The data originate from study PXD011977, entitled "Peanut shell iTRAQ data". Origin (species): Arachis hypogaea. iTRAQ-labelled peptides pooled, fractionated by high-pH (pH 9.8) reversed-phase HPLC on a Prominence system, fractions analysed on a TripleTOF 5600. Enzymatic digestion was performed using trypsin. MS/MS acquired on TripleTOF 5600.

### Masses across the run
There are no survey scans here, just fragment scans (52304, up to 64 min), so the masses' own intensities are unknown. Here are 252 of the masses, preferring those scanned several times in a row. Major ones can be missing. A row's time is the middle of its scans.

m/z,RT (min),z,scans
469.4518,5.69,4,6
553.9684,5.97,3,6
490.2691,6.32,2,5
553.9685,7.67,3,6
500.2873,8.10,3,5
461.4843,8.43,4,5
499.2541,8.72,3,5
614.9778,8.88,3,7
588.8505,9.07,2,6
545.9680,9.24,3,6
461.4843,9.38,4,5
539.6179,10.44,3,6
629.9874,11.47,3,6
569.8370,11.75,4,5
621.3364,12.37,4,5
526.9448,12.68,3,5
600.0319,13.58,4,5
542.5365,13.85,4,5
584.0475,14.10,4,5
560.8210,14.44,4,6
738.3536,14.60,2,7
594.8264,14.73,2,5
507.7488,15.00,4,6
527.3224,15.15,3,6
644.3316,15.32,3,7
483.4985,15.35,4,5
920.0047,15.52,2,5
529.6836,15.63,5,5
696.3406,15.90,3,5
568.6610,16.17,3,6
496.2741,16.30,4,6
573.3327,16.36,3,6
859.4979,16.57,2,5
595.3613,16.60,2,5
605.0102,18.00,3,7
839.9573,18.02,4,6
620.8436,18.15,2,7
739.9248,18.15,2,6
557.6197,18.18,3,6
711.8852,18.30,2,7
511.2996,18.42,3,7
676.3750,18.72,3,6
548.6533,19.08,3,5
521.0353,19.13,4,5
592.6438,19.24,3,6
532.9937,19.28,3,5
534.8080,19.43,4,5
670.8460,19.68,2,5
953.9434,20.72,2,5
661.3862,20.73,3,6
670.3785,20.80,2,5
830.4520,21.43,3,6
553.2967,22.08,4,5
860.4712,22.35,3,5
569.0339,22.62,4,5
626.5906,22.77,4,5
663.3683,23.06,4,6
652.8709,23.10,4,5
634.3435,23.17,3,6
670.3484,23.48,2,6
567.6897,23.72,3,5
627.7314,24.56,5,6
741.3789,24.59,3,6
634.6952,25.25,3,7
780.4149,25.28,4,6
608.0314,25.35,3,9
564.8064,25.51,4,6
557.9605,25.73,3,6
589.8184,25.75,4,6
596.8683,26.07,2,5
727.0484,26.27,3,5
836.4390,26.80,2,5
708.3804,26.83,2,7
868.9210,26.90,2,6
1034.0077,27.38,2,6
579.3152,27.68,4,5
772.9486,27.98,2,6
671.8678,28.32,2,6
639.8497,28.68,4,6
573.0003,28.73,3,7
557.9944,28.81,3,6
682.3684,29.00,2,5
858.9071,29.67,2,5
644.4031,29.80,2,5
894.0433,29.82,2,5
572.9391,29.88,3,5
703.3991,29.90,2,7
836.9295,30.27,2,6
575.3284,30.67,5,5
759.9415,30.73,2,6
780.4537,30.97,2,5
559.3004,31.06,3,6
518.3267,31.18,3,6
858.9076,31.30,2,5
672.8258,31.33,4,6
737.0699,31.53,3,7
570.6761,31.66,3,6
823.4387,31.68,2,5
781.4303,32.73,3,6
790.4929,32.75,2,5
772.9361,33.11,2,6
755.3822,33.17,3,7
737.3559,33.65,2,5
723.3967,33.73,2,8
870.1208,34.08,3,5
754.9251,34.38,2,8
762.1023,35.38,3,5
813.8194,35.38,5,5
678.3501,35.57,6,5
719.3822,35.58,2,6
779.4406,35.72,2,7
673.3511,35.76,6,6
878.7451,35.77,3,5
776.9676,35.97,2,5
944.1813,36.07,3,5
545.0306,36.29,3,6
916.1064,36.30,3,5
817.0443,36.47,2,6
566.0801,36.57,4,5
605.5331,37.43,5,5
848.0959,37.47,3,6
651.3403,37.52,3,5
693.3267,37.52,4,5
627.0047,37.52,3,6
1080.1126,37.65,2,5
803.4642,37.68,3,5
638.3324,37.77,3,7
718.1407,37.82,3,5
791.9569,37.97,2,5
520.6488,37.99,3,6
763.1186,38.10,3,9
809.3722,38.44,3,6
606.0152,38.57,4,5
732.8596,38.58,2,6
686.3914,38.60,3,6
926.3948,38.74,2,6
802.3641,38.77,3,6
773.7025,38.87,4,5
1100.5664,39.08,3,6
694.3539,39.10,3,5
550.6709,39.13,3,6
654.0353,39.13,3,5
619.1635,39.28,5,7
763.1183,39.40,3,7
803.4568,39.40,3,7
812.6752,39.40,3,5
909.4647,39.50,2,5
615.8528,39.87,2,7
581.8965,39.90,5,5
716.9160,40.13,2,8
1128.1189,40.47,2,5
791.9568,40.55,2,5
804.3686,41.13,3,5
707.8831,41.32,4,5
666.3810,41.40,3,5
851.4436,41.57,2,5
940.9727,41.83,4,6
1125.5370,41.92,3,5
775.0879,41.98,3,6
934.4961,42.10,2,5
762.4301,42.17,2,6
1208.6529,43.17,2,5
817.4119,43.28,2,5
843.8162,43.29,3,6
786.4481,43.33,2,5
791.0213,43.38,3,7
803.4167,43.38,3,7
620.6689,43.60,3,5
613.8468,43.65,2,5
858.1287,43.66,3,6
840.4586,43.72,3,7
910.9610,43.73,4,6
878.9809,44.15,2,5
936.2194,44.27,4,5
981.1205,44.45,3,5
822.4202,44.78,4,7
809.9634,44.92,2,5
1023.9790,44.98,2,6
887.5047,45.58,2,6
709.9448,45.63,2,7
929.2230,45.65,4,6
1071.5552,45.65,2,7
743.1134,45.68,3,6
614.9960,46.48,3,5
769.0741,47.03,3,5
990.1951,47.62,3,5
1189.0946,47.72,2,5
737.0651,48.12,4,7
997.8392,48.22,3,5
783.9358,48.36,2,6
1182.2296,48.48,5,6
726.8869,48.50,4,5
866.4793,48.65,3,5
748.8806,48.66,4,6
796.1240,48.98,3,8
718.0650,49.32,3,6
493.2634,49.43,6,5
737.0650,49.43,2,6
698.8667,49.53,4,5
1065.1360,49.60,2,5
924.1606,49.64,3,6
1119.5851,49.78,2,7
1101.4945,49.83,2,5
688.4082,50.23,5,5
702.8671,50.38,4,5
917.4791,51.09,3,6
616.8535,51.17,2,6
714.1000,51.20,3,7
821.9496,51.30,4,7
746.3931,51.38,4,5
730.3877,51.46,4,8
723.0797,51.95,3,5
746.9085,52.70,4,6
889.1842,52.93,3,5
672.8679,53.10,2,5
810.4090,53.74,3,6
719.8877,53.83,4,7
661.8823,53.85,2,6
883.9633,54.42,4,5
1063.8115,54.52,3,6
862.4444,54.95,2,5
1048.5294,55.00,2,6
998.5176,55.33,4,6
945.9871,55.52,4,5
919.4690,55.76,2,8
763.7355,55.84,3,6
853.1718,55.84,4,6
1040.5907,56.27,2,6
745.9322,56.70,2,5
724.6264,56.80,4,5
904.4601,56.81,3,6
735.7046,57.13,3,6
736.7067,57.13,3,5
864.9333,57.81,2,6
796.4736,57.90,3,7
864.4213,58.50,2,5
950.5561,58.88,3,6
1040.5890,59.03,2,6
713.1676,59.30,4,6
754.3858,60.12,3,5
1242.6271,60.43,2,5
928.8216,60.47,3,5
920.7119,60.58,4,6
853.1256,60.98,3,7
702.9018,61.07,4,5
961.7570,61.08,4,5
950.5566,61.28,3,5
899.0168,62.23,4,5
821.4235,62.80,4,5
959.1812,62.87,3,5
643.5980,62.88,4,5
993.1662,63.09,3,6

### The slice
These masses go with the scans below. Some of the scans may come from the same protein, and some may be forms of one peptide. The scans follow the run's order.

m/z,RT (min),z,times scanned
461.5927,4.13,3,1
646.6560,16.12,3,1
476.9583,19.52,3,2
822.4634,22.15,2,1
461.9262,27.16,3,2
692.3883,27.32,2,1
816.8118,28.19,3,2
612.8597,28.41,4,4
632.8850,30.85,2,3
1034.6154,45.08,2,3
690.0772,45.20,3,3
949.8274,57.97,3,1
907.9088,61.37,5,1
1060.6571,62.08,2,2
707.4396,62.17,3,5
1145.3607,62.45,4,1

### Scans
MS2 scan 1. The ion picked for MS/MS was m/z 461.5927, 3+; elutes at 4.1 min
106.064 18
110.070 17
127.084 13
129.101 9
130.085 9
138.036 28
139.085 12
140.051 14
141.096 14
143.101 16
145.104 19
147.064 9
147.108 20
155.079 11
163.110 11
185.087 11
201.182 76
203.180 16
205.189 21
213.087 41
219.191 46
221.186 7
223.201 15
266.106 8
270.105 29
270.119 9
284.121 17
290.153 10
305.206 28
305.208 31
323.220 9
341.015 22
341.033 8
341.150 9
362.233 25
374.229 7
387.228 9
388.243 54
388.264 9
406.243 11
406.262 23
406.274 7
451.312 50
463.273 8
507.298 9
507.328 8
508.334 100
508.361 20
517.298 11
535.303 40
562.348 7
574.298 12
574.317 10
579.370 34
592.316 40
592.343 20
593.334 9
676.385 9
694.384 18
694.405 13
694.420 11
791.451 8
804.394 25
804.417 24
Identified fragments: 451.312 -> y1 +K[+304.2054], 508.334 -> y2 +G, 579.370 -> y3 +A, 694.405 -> y4 +D, 791.451 -> y5 +P, 406.262 -> b1 +[+304.2054]-T, 535.303 -> b2 +E, 592.316 -> b3 +G, 804.394 -> b5 +PD, 562.348 -> y3-NH3, 676.385 -> y4-H2O, 387.228 -> y5-H2O++, 517.298 -> b2-H2O, 574.317 -> b3-H2O, 507.298 -> a2, 270.105 -> int. GPD, 284.121 -> int. EGP, 305.208 -> tag ion
Best candidate: [+304.2054]-TEGPDAGK[+304.2054]
Certainty: 99%
Lower-ranked matches: n/a
Protein: Uncharacterized protein (Ahy_Scaffold1g107437, A0A444WVW5)

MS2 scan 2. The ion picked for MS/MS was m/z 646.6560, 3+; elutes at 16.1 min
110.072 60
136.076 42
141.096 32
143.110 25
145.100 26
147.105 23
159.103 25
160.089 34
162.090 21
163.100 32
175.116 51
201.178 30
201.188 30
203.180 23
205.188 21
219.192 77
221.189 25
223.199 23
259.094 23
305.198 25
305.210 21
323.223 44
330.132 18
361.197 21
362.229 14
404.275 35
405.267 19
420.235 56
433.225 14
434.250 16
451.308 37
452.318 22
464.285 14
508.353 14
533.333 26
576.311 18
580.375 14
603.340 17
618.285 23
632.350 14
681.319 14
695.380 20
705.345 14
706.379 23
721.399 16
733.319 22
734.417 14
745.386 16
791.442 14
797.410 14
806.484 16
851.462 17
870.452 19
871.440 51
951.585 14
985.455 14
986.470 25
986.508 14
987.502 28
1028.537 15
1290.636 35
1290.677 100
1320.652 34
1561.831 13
Identified fragments: 175.116 -> y1 +R, 618.285 -> y5, 733.319 -> y6 +D, 721.399 -> b3 +[+304.2054]-RME, 361.197 -> b3++, 603.340 -> b7++, 1320.652 -> b8 +D
Best candidate: [+304.2054]-RMELIEEDAENER
Certainty: 90%
Lower-ranked matches: n/a
Protein: Uncharacterized protein (Ahy_A09g042988, A0A445BH91)

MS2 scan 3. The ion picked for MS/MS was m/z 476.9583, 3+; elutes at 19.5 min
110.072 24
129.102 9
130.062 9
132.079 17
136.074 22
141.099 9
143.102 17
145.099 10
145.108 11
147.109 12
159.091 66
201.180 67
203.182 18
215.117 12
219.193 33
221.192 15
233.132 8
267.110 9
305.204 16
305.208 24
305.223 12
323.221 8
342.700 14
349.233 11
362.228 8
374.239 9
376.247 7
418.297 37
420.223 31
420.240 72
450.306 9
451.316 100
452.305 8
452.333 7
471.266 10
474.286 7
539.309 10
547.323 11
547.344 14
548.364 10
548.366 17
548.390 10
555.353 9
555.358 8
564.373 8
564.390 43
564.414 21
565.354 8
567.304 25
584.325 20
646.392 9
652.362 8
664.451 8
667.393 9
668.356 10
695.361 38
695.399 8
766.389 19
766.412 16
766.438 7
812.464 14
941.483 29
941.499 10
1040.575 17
Identified fragments: 451.316 -> y1 +K[+304.2054], 564.390 -> y2 +L, 420.240 -> b1 +[+304.2054]-D, 567.304 -> b2 +F, 695.361 -> b3 +Q, 766.412 -> b4 +A, 539.309 -> a2
Best candidate: [+304.2054]-DFQAVLK[+304.2054]
Certainty: 99%
Lower-ranked matches: n/a
Protein: t-SNARE coiled-coil homology domain-containing protein (Ahy_Scaffold1g107412, A0A444WVR1)

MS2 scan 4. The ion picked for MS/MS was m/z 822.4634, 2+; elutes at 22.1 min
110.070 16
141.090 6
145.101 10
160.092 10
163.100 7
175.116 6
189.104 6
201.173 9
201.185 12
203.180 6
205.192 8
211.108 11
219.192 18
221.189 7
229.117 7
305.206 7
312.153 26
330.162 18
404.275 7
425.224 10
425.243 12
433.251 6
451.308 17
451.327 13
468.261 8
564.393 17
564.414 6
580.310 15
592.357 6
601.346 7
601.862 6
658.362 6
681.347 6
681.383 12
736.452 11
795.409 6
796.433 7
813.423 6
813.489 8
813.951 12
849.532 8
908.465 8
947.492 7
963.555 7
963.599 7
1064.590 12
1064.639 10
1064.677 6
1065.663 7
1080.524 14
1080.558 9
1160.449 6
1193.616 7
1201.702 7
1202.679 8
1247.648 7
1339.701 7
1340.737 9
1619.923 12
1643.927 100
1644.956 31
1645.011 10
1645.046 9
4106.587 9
Identified fragments: 451.327 -> y1 +K[+304.2054], 564.393 -> y2 +I, 736.452 -> y4 +GD, 849.532 -> y5 +L, 1064.639 -> y7 +TN, 1201.702 -> y8 +H, 601.346 -> y8++, 229.117 -> b2 +[+42.0106]-SV, 330.162 -> b3 +T, 580.310 -> b5 +LH, 681.347 -> b6 +T, 795.409 -> b7 +N, 1080.524 -> b10 +LGD, 1193.616 -> b11 +I, 211.108 -> b2-H2O, 312.153 -> b3-H2O, 425.243 -> b4-H2O, 947.492 -> b9-H2O, 813.951 -> precursor-NH3++, 1643.927 -> precursor, 110.070 -> imm H
Best candidate: [+42.0106]-SVTLHTNLGDIK[+304.2054]
Certainty: 99%
Lower-ranked matches: n/a
Protein: Peptidyl-prolyl cis-trans isomerase (Ahy_A02g006221, A0A445E9B6)

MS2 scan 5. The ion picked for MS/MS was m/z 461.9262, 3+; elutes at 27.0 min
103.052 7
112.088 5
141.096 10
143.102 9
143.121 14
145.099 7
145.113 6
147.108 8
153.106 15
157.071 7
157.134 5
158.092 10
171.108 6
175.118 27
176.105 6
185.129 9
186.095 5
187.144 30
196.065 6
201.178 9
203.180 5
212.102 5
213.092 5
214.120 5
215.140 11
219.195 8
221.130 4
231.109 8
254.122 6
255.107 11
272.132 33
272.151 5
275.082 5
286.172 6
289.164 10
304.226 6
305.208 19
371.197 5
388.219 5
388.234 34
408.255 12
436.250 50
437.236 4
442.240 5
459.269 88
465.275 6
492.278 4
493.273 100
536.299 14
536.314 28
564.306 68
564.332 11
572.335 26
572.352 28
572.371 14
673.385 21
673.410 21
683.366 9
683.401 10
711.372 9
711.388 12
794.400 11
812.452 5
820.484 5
Identified fragments: 175.118 -> y1 +R, 289.164 -> y2 +N, 388.234 -> y3 +V, 459.269 -> y4 +A, 572.352 -> y5 +L, 673.410 -> y6 +T, 820.484 -> y7 +F, 436.250 -> b1 +[+304.2054]-M, 493.273 -> b2 +G, 564.306 -> b3 +A, 711.372 -> b4 +F, 158.092 -> y1-NH3, 272.132 -> y2-NH3, 371.197 -> y3-NH3, 442.240 -> y4-NH3, 408.255 -> a1, 465.275 -> a2, 536.314 -> a3, 157.134 -> int. LA-CO, 185.129 -> int. LA, 187.144 -> int. TL-CO, 214.120 -> int. VN, 215.140 -> int. TL, 112.088 -> imm R-NH3
Best candidate: [+304.2054]-MGAFTLAVNR
Certainty: 99%
Lower-ranked matches: n/a
Protein: Glutamate dehydrogenase (Ahy_A06g029260, A0A445CSV5)

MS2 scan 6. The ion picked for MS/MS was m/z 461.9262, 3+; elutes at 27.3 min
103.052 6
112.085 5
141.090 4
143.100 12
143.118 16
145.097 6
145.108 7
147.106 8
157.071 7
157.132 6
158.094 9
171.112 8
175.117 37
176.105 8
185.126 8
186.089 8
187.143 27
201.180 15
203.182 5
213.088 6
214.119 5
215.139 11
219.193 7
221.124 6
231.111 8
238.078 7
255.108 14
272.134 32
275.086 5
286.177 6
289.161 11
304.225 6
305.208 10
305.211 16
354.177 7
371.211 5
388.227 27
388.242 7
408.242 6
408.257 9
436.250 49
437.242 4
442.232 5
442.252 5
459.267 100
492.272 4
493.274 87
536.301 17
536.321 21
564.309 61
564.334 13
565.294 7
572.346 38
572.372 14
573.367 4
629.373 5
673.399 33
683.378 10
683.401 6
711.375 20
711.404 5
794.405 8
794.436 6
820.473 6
The same precursor as scan 5 and at about the same time. Recurring here: that scan's b4, y1, y2, y3, y4, y5, y6 and y7.
Identified fragments: 175.117 -> y1 +R, 289.161 -> y2 +N, 388.227 -> y3 +V, 459.267 -> y4 +A, 572.346 -> y5 +L, 673.399 -> y6 +T, 820.473 -> y7 +F, 436.250 -> b1 +[+304.2054]-M, 493.274 -> b2 +G, 564.309 -> b3 +A, 711.375 -> b4 +F, 158.094 -> y1-NH3, 272.134 -> y2-NH3, 371.211 -> y3-NH3, 442.232 -> y4-NH3, 437.242 -> y8-H2O++, 794.405 -> b5-H2O, 408.257 -> a1, 536.321 -> a3, 683.378 -> a4, 143.118 -> int. AV-CO, 157.132 -> int. LA-CO, 171.112 -> int. AV, 185.126 -> int. LA, 187.143 -> int. TL-CO, 214.119 -> int. VN, 215.139 -> int. TL, 305.211 -> tag ion
Best candidate: [+304.2054]-MGAFTLAVNR
Certainty: 99%
Lower-ranked matches: n/a
Protein: Glutamate dehydrogenase (Ahy_A06g029260, A0A445CSV5)

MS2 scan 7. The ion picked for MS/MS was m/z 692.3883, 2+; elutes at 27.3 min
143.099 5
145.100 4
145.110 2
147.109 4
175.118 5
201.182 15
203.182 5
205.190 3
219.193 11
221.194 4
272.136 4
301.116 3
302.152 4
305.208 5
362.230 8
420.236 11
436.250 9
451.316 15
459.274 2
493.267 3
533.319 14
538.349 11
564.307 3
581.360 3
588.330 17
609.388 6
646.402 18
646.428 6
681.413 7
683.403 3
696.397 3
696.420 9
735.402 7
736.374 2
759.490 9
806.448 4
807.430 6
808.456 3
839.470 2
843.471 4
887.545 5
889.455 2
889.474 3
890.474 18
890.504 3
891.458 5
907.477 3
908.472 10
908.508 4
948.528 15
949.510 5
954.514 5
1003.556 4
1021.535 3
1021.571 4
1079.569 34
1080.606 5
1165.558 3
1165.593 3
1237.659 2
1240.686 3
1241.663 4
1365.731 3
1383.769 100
The same neutral mass as scan 5, in a different charge state and at about the same time. The peaks in common include that scan's b1, b2, b3, y1 and y4.
Identified fragments: 175.118 -> y1 +R, 459.274 -> y4 +AVN, 948.528 -> y9, 436.250 -> b1 +[+304.2054]-M, 493.267 -> b2 +G, 564.307 -> b3 +A, 272.136 -> y2-NH3, 1383.769 -> precursor
Best candidate: [+304.2054]-MGAFTLAVNR
Certainty: 90%
Lower-ranked matches: n/a
Protein: Glutamate dehydrogenase (Ahy_A06g029260, A0A445CSV5)

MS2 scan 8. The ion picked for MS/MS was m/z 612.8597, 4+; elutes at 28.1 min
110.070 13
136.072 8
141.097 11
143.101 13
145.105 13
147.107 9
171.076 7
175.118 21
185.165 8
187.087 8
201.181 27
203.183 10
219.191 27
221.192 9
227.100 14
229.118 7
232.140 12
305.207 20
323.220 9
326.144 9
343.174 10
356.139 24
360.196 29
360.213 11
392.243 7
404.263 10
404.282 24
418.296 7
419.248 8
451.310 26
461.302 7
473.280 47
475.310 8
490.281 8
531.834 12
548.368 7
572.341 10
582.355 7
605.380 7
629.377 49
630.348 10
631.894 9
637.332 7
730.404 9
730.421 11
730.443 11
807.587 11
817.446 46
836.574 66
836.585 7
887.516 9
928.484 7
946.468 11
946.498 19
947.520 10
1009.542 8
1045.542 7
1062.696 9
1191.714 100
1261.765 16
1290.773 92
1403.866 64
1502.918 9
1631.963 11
Identified fragments: 175.118 -> y1 +R, 360.196 -> y3 +GQ, 473.280 -> y4 +I, 572.341 -> y5 +V, 629.377 -> y6 +G, 730.421 -> y7 +T, 817.446 -> y8 +S, 946.498 -> y9 +E, 1045.542 -> y10 +V, 404.282 -> b1 +[+304.2054]-V, 836.585 -> b2 +K[+304.2054], 1062.696 -> b4 +PE, 531.834 -> b4++, 1191.714 -> b5 +E, 1290.773 -> b6 +V, 1403.866 -> b7 +L, 1502.918 -> b8 +V, 1631.963 -> b9 +E, 343.174 -> y3-NH3, 928.484 -> y9-H2O, 227.100 -> int. PE, 229.118 -> int. EV
Best candidate: [+304.2054]-VK[+304.2054]PEEVLVESTGVIGQR
Certainty: 99%
Lower-ranked matches: n/a
Protein: Arginine biosynthesis bifunctional protein ArgJ, chloroplastic (Ahy_A02g008149, A0A445EE38)

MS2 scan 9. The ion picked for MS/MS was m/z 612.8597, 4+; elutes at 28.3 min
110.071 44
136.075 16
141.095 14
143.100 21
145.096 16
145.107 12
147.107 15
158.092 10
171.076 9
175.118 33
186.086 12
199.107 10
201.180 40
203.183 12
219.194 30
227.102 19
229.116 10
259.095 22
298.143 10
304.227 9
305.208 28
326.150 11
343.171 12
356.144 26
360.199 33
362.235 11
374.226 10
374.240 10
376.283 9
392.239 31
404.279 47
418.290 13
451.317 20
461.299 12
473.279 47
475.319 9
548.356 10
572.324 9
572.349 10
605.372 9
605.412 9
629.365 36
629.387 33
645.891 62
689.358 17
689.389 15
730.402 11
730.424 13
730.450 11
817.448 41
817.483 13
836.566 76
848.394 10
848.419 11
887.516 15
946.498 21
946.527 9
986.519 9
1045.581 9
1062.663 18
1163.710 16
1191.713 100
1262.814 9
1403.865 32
Same precursor as scan 8 and at about the same time. Recurring here: scan 8's y1, y3, y4, y5, y6, y7, y8 and y9.
Identified fragments: 175.118 -> y1 +R, 360.199 -> y3 +GQ, 473.279 -> y4 +I, 572.349 -> y5 +V, 629.365 -> y6 +G, 730.424 -> y7 +T, 817.448 -> y8 +S, 946.498 -> y9 +E, 1045.581 -> y10 +V, 404.279 -> b1 +[+304.2054]-V, 836.566 -> b2 +K[+304.2054], 1062.663 -> b4 +PE, 1191.713 -> b5 +E, 645.891 -> b6++ +V, 1403.865 -> b7 +L, 158.092 -> y1-NH3, 343.171 -> y3-NH3, 376.283 -> a1, 186.086 -> int. GQ, 199.107 -> int. PE-CO, 227.102 -> int. PE, 229.116 -> int. EV, 356.144 -> int. PEE
Best candidate: [+304.2054]-VK[+304.2054]PEEVLVESTGVIGQR
Certainty: 99%
Lower-ranked matches: n/a
Protein: Arginine biosynthesis bifunctional protein ArgJ, chloroplastic (Ahy_A02g008149, A0A445EE38)

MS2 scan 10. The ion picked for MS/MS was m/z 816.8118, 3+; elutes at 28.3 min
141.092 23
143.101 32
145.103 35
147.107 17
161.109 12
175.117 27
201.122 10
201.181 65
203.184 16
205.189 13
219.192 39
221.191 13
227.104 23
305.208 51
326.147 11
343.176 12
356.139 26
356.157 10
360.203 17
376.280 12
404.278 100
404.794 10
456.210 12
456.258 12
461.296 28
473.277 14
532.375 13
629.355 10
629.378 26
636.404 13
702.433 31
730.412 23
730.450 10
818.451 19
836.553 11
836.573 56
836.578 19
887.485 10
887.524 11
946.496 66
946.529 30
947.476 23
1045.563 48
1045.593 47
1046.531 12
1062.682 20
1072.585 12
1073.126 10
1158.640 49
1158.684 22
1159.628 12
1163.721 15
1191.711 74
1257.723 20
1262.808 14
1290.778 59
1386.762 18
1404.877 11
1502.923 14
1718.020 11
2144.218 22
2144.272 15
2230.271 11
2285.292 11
Same neutral mass as scan 8, in a different charge state and at about the same time. Shared peaks include scan 8's b8, y1, y3, y4, y6, y7, y9 and y10.
Identified fragments: 175.117 -> y1 +R, 360.203 -> y3 +GQ, 473.277 -> y4 +I, 629.378 -> y6 +GV, 730.412 -> y7 +T, 946.496 -> y9 +ES, 1045.563 -> y10 +V, 1158.640 -> y11 +L, 1257.723 -> y12 +V, 629.355 -> y12++, 1386.762 -> y13 +E, 404.278 -> b1 +[+304.2054]-V, 836.578 -> b2 +K[+304.2054], 1062.682 -> b4 +PE, 1191.711 -> b5 +E, 1290.778 -> b6 +V, 702.433 -> b7++ +L, 1502.923 -> b8 +V, 343.176 -> y3-NH3, 456.258 -> y4-NH3, 376.280 -> a1, 1163.721 -> a5, 305.208 -> tag ion
Best candidate: [+304.2054]-VK[+304.2054]PEEVLVESTGVIGQR
Certainty: 99%
Lower-ranked matches: n/a
Protein: Arginine biosynthesis bifunctional protein ArgJ, chloroplastic (Ahy_A02g008149, A0A445EE38)

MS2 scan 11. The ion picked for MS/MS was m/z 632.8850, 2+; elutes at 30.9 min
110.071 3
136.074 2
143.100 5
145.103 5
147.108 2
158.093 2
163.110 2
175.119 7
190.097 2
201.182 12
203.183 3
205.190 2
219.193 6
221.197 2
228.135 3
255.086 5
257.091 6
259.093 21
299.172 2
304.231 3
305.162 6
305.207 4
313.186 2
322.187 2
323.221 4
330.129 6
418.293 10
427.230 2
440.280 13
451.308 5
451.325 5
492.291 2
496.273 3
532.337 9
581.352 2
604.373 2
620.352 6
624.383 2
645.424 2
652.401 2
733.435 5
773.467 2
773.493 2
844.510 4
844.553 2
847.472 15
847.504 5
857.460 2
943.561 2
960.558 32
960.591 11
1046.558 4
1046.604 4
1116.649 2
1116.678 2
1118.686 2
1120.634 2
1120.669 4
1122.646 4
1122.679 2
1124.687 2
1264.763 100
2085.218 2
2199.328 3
Identified fragments: 175.119 -> y1 +R, 322.187 -> y2 +F, 492.291 -> y4 +AV, 620.352 -> y5 +Q, 733.435 -> y6 +I, 847.472 -> y7 +N, 418.293 -> b1 +[+304.2054]-L, 532.337 -> b2 +N, 645.424 -> b3 +I, 773.493 -> b4 +Q, 844.510 -> b5 +A, 158.093 -> y1-NH3, 305.162 -> y2-NH3, 624.383 -> precursor-NH3++, 1264.763 -> precursor
Best candidate: [+304.2054]-LNIQAVFR
Certainty: 99%
Lower-ranked matches: n/a
Protein: acetylglutamate kinase (Ahy_B08g089610, A0A444XYC4)

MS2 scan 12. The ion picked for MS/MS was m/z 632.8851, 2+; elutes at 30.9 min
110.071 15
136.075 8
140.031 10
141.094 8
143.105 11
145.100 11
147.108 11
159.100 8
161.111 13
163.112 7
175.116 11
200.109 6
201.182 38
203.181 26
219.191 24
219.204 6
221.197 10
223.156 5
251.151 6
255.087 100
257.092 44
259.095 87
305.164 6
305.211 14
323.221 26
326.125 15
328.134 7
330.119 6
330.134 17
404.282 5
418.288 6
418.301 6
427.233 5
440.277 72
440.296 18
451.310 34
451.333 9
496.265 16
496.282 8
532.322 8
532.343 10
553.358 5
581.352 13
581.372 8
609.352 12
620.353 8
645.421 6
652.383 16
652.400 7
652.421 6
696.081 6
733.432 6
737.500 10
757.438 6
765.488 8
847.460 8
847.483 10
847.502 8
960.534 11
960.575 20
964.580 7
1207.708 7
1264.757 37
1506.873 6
Same precursor as scan 11 and at about the same time. Recurring here: scan 11's b1, b2, b3, y1, y5, y6 and y7.
Identified fragments: 175.116 -> y1 +R, 620.353 -> y5, 733.432 -> y6 +I, 847.483 -> y7 +N, 418.301 -> b1 +[+304.2054]-L, 532.343 -> b2 +N, 645.421 -> b3 +I, 305.164 -> y2-NH3, 305.211 -> tag ion
Best candidate: [+304.2054]-LNIQAVFR
Certainty: 90%
Lower-ranked matches: n/a
Protein: acetylglutamate kinase (Ahy_B08g089610, A0A444XYC4)

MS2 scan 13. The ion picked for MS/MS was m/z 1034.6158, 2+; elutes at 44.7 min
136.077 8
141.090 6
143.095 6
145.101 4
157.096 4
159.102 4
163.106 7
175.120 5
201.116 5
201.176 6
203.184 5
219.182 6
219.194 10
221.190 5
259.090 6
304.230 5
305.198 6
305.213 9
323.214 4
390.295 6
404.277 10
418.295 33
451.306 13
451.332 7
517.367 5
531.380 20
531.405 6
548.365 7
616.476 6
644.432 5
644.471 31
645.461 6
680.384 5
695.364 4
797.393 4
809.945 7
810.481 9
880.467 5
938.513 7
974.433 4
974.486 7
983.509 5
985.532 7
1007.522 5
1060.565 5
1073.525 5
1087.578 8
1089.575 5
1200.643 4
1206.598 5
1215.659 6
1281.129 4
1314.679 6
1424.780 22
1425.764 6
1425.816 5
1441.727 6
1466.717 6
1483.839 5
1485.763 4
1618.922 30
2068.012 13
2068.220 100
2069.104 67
Identified fragments: 680.384 -> y4, 985.532 -> y7 +SAF, 1424.780 -> y11, 418.295 -> b1 +[+304.2054]-L, 531.380 -> b2 +L, 644.471 -> b3 +L, 880.467 -> y6-H2O, 390.295 -> a1, 616.476 -> a3, 2068.220 -> precursor, 305.213 -> tag ion
Best candidate: [+304.2054]-LLLPQITSAFGGDK[+304.2054]
Certainty: 90%
Lower-ranked matches: n/a
Protein: 3-hydroxyisobutyryl-CoA hydrolase (Ahy_A03g014327, A0A445DXE5)

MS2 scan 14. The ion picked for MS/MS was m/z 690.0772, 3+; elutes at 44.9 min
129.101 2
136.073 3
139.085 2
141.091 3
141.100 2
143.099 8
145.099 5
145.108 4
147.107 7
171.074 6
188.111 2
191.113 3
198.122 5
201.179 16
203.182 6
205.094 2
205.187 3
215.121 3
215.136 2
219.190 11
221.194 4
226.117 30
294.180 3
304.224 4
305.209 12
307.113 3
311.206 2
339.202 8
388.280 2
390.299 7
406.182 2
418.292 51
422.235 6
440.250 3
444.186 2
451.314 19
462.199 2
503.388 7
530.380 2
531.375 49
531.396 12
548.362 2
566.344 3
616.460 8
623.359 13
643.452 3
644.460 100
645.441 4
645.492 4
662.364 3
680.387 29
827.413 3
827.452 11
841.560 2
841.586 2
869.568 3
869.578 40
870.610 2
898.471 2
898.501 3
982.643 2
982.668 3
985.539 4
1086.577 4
Same neutral mass as scan 13, at another charge and at about the same time. Shared peaks include scan 13's b1, b2, b3, y4 and y7.
Identified fragments: 451.314 -> y1 +K[+304.2054], 566.344 -> y2 +D, 623.359 -> y3 +G, 680.387 -> y4 +G, 827.452 -> y5 +F, 898.501 -> y6 +A, 985.539 -> y7 +S, 1086.577 -> y8 +T, 418.292 -> b1 +[+304.2054]-L, 531.375 -> b2 +L, 644.460 -> b3 +L, 869.578 -> b5 +PQ, 982.668 -> b6 +I, 390.299 -> a1, 503.388 -> a2, 616.460 -> a3, 198.122 -> int. PQ-CO, 205.094 -> int. FG, 226.117 -> int. PQ, 339.202 -> int. LPQ, 440.250 -> int. PQIT
Best candidate: [+304.2054]-LLLPQITSAFGGDK[+304.2054]
Certainty: 99%
Lower-ranked matches: n/a
Protein: 3-hydroxyisobutyryl-CoA hydrolase (Ahy_A03g014327, A0A445DXE5)

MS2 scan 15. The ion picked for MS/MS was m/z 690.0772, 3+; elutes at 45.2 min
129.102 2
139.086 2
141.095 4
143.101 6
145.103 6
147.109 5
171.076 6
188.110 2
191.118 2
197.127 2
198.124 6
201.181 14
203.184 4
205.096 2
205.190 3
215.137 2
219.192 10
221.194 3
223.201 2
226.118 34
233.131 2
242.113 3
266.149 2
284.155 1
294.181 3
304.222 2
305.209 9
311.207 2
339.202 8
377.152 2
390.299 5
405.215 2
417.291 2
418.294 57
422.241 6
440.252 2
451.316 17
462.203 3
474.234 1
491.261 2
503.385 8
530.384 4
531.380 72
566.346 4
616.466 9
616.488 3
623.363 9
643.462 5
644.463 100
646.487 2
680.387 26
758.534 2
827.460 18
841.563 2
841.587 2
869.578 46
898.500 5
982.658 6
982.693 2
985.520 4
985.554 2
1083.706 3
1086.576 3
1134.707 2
Same precursor as scan 14 and at about the same time. Shared peaks include that scan's y1, y2, y3, y4, y5, y6, y7 and y8.
Identified fragments: 451.316 -> y1 +K[+304.2054], 566.346 -> y2 +D, 623.363 -> y3 +G, 680.387 -> y4 +G, 827.460 -> y5 +F, 898.500 -> y6 +A, 985.520 -> y7 +S, 1086.576 -> y8 +T, 418.294 -> b1 +[+304.2054]-L, 531.380 -> b2 +L, 644.463 -> b3 +L, 869.578 -> b5 +PQ, 982.658 -> b6 +I, 1083.706 -> b7 +T, 390.299 -> a1, 503.385 -> a2, 616.466 -> a3, 197.127 -> int. IT-H2O, 198.124 -> int. PQ-CO, 205.096 -> int. FG, 215.137 -> int. IT, 226.118 -> int. PQ, 339.202 -> int. LPQ, 440.252 -> int. PQIT
Best candidate: [+304.2054]-LLLPQITSAFGGDK[+304.2054]
Certainty: 99%
Lower-ranked matches: n/a
Protein: 3-hydroxyisobutyryl-CoA hydrolase (Ahy_A03g014327, A0A445DXE5)

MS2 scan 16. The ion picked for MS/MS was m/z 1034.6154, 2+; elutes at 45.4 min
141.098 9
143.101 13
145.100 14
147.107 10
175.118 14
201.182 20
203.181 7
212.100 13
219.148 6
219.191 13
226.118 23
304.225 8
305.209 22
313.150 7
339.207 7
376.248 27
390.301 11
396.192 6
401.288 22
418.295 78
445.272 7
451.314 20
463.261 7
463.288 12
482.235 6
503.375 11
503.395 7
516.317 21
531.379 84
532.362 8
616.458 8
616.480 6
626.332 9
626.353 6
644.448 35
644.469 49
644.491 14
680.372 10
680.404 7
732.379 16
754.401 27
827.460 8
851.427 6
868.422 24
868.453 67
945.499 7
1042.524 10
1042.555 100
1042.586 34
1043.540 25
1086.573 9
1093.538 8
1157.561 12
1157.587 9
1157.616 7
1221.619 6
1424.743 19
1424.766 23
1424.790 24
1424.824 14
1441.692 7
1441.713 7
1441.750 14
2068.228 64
The same precursor as scan 13. Recurring here: scan 13's b1, b2, b3 and y11.
Identified fragments: 451.314 -> y1 +K[+304.2054], 827.460 -> y5, 1086.573 -> y8 +TSA, 1424.766 -> y11 +PQI, 418.295 -> b1 +[+304.2054]-L, 531.379 -> b2 +L, 644.469 -> b3 +L, 390.301 -> a1, 503.395 -> a2, 616.480 -> a3, 2068.228 -> precursor
Best candidate: [+304.2054]-LLLPQITSAFGGDK[+304.2054]
Certainty: 90%
Lower-ranked matches: n/a
Protein: 3-hydroxyisobutyryl-CoA hydrolase (Ahy_A03g014327, A0A445DXE5)
Likely also present: [+304.2054]-ASYQNPQGAQNENDPTNTTIFVGNLDPNVTDDLLR (4+, m/z 1034.76): 175.118 -> y1, 401.288 -> y3, 516.317 -> y4, 754.401 -> b4, 945.499 -> y8, 1042.555 -> y9, 1221.619 -> b9

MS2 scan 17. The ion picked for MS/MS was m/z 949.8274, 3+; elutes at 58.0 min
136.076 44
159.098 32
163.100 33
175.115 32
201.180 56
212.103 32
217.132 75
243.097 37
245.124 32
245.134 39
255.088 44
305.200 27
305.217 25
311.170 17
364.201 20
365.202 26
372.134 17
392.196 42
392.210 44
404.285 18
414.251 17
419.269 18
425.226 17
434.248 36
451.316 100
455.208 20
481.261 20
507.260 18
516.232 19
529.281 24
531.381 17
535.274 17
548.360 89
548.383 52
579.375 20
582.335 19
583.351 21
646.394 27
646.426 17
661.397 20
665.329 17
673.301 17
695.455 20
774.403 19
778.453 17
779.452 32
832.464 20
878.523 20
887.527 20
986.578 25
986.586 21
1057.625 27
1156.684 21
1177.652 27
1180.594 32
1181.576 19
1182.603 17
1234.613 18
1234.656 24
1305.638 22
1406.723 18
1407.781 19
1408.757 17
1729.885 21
Identified fragments: no ion series assigned
Best candidate: unassigned
Several fragments fit a peptide of similar m/z: [+304.2054]-VEPGSIVAVFGLGTVGLAVAEGAK[+304.2054] (3+, m/z 950.56): 451.316 -> y1, 579.375 -> y3, 779.452 -> y5, 878.523 -> y6, 986.586 -> b7, 1057.625 -> b8, 1156.684 -> b9

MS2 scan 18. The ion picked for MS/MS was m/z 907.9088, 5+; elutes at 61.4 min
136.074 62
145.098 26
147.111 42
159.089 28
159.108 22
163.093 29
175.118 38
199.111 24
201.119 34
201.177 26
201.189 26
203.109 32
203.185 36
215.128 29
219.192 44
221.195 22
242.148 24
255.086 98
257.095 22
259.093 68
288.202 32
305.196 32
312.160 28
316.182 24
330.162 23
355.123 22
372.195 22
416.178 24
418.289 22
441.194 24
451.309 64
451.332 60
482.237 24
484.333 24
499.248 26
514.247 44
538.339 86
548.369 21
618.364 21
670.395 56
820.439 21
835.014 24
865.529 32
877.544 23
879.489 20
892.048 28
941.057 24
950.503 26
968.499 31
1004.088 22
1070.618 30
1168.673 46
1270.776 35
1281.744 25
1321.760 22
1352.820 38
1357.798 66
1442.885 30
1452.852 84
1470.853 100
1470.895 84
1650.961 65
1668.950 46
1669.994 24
Identified fragments: 865.529 -> y5, 1168.673 -> y8 +TTT, 1281.744 -> y9 +I, 1352.820 -> y10 +A, 1270.776 -> b6, 1357.798 -> b7 +S, 1470.895 -> b8 +L, 1668.950 -> b10 +PT, 941.057 -> b12++ +LV, 670.395 -> b7-H2O++, 1452.852 -> b8-H2O, 1650.961 -> b10-H2O, 1004.088 -> b14-H2O++, 1442.885 -> a8, 242.148 -> int. AAV
Best candidate: [+304.2054]-K[+304.2054]GEFLSSLPTLVGSLSSSVEGADAAAVAITTTDLVSK[+304.2054] with an M+1 precursor
Certainty: 85%
Lower-ranked matches: n/a
Protein: Arginine biosynthesis bifunctional protein ArgJ, chloroplastic (Ahy_A02g008149, A0A445EE38)

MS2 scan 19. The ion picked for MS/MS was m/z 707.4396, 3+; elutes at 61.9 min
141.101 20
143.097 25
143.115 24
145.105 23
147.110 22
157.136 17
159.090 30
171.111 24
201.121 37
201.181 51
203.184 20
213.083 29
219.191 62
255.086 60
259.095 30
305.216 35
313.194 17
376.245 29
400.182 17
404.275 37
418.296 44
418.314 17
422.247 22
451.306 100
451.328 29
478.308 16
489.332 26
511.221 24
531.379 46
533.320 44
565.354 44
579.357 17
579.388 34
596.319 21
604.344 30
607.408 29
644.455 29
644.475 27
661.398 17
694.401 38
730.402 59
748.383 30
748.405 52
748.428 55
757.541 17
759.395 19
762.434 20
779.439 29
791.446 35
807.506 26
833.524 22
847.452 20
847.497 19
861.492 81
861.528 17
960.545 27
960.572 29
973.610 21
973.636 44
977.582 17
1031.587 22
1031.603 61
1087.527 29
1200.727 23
Identified fragments: 451.306 -> y1 +K[+304.2054], 565.354 -> y2 +N, 694.401 -> y3 +E, 977.582 -> y6 +GIL, 418.296 -> b1 +[+304.2054]-L, 531.379 -> b2 +I, 644.455 -> b3 +L, 757.541 -> b4 +L, 973.636 -> b6 +TD, 1200.727 -> b9 +VAG, 960.572 -> y6-NH3, 1031.603 -> y7-NH3, 730.402 -> y11-NH3++
Best candidate: [+304.2054]-LILLTDVAGILENK[+304.2054]
Certainty: 99%
Lower-ranked matches: n/a
Protein: acetylglutamate kinase (Ahy_B08g089610, A0A444XYC4)

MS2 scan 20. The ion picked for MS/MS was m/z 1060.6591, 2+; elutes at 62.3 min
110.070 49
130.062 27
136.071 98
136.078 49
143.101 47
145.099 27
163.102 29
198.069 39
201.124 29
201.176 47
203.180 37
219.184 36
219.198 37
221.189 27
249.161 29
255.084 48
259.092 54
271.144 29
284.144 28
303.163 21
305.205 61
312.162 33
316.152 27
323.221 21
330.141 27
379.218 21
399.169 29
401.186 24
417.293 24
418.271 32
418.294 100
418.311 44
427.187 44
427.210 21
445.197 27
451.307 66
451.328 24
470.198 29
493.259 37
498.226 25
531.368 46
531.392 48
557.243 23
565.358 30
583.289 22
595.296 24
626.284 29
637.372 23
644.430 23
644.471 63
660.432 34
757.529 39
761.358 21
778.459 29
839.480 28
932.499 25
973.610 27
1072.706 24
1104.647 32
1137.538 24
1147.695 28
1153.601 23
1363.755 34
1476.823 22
The same neutral mass as scan 19, in a different charge state and at about the same time. Shared peaks include scan 19's b1, b2, b3, y1 and y2.
Identified fragments: 451.307 -> y1 +K[+304.2054], 565.358 -> y2 +N, 1147.695 -> y8, 1363.755 -> y10 +TD, 1476.823 -> y11 +L, 418.294 -> b1 +[+304.2054]-L, 531.368 -> b2 +I, 644.471 -> b3 +L, 973.610 -> b6 +LTD, 1072.706 -> b7 +V
Best candidate: [+304.2054]-LILLTDVAGILENK[+304.2054]
Certainty: 90%
Lower-ranked matches: n/a
Protein: acetylglutamate kinase (Ahy_B08g089610, A0A444XYC4)

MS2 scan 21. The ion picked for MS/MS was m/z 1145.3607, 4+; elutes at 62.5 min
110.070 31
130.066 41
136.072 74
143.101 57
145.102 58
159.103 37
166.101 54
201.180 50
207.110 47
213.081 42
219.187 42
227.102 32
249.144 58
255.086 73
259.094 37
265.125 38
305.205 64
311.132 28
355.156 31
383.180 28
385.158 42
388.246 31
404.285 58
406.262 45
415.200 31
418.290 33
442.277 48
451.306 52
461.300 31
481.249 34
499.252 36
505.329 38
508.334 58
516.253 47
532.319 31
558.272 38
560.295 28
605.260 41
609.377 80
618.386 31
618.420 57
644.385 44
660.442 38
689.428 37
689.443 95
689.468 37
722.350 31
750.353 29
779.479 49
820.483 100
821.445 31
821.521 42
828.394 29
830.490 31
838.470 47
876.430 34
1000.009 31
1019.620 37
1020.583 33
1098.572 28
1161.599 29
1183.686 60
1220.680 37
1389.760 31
Identified fragments: 451.306 -> y1 +K[+304.2054], 508.334 -> y2 +G, 609.377 -> y3 +T, 779.479 -> y5 +GL, 1183.686 -> y9, 406.262 -> b1 +[+304.2054]-T, 505.329 -> b2 +V, 618.420 -> b3 +L, 689.443 -> b4 +A, 820.483 -> b5 +M, 1161.599 -> b8 +PEN[+0.9840], 136.072 -> imm Y
Best candidate: [+304.2054]-TVLAMPEN[+0.9840]GIGLFPDVGFAYIAAQSPGEGSVGAYLGLTGK[+304.2054] with an M+1 precursor
Certainty: 85%
Lower-ranked matches: n/a
Protein: 3-hydroxyisobutyryl-CoA hydrolase (Ahy_A03g014327, A0A445DXE5)

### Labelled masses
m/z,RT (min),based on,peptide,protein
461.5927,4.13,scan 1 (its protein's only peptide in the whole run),[+304.2054]-TEGPDAGK[+304.2054],Uncharacterized protein (A0A444WVW5) (rests on one peptide)
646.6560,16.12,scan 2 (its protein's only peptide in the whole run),[+304.2054]-RMELIEEDAENER,Uncharacterized protein (A0A445BH91) (rests on one peptide)
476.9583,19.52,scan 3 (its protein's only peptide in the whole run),[+304.2054]-DFQAVLK[+304.2054],t-SNARE coiled-coil homology domain-containing protein (A0A444WVR1) (rests on one peptide)
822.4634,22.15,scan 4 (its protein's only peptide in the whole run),[+42.0106]-SVTLHTNLGDIK[+304.2054],Peptidyl-prolyl cis-trans isomerase (A0A445E9B6) (rests on one peptide)
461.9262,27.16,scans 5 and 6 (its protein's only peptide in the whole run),[+304.2054]-MGAFTLAVNR,Glutamate dehydrogenase (A0A445CSV5) (rests on one peptide)
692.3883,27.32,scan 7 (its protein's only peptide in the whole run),[+304.2054]-MGAFTLAVNR,Glutamate dehydrogenase (A0A445CSV5) (rests on one peptide)
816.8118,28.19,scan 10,[+304.2054]-VK[+304.2054]PEEVLVESTGVIGQR,"Arginine biosynthesis bifunctional protein ArgJ, chloroplastic (A0A445EE38)"
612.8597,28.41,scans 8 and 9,[+304.2054]-VK[+304.2054]PEEVLVESTGVIGQR,"Arginine biosynthesis bifunctional protein ArgJ, chloroplastic (A0A445EE38)"
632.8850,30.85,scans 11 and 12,[+304.2054]-LNIQAVFR,acetylglutamate kinase (A0A444XYC4)
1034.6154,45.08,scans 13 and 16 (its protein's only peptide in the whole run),[+304.2054]-LLLPQITSAFGGDK[+304.2054],3-hydroxyisobutyryl-CoA hydrolase (A0A445DXE5) (rests on one peptide)
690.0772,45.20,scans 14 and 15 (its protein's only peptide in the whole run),[+304.2054]-LLLPQITSAFGGDK[+304.2054],3-hydroxyisobutyryl-CoA hydrolase (A0A445DXE5) (rests on one peptide)
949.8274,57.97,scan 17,not assigned,-
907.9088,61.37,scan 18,[+304.2054]-K[+304.2054]GEFLSSLPTLVGSLSSSVEGADAAAVAITTTDLVSK[+304.2054] with an M+1 precursor,"Arginine biosynthesis bifunctional protein ArgJ, chloroplastic (A0A445EE38)"
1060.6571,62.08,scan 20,[+304.2054]-LILLTDVAGILENK[+304.2054],acetylglutamate kinase (A0A444XYC4)
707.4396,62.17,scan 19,[+304.2054]-LILLTDVAGILENK[+304.2054],acetylglutamate kinase (A0A444XYC4)
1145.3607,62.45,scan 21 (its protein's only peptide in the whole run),[+304.2054]-TVLAMPEN[+0.9840]GIGLFPDVGFAYIAAQSPGEGSVGAYLGLTGK[+304.2054] with an M+1 precursor,3-hydroxyisobutyryl-CoA hydrolase (A0A445DXE5) (rests on one peptide)

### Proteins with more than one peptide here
- Scans 8, 9, 10 and 18: 2 peptides of Arginine biosynthesis bifunctional protein ArgJ, chloroplastic (Ahy_A02g008149, A0A445EE38). These scans cover residues 165-181 and 184-220 of its 470 residues.
- Scans 11, 12, 19 and 20: 2 peptides of acetylglutamate kinase (Ahy_B08g089610, A0A444XYC4). These scans cover residues 137-144 and 261-274 of its 347 residues.
- Scans 13, 14, 15, 16 and 21: 2 peptides of 3-hydroxyisobutyryl-CoA hydrolase (Ahy_A03g014327, A0A445DXE5). These scans cover residues 211-250 and 312-325 of its 454 residues.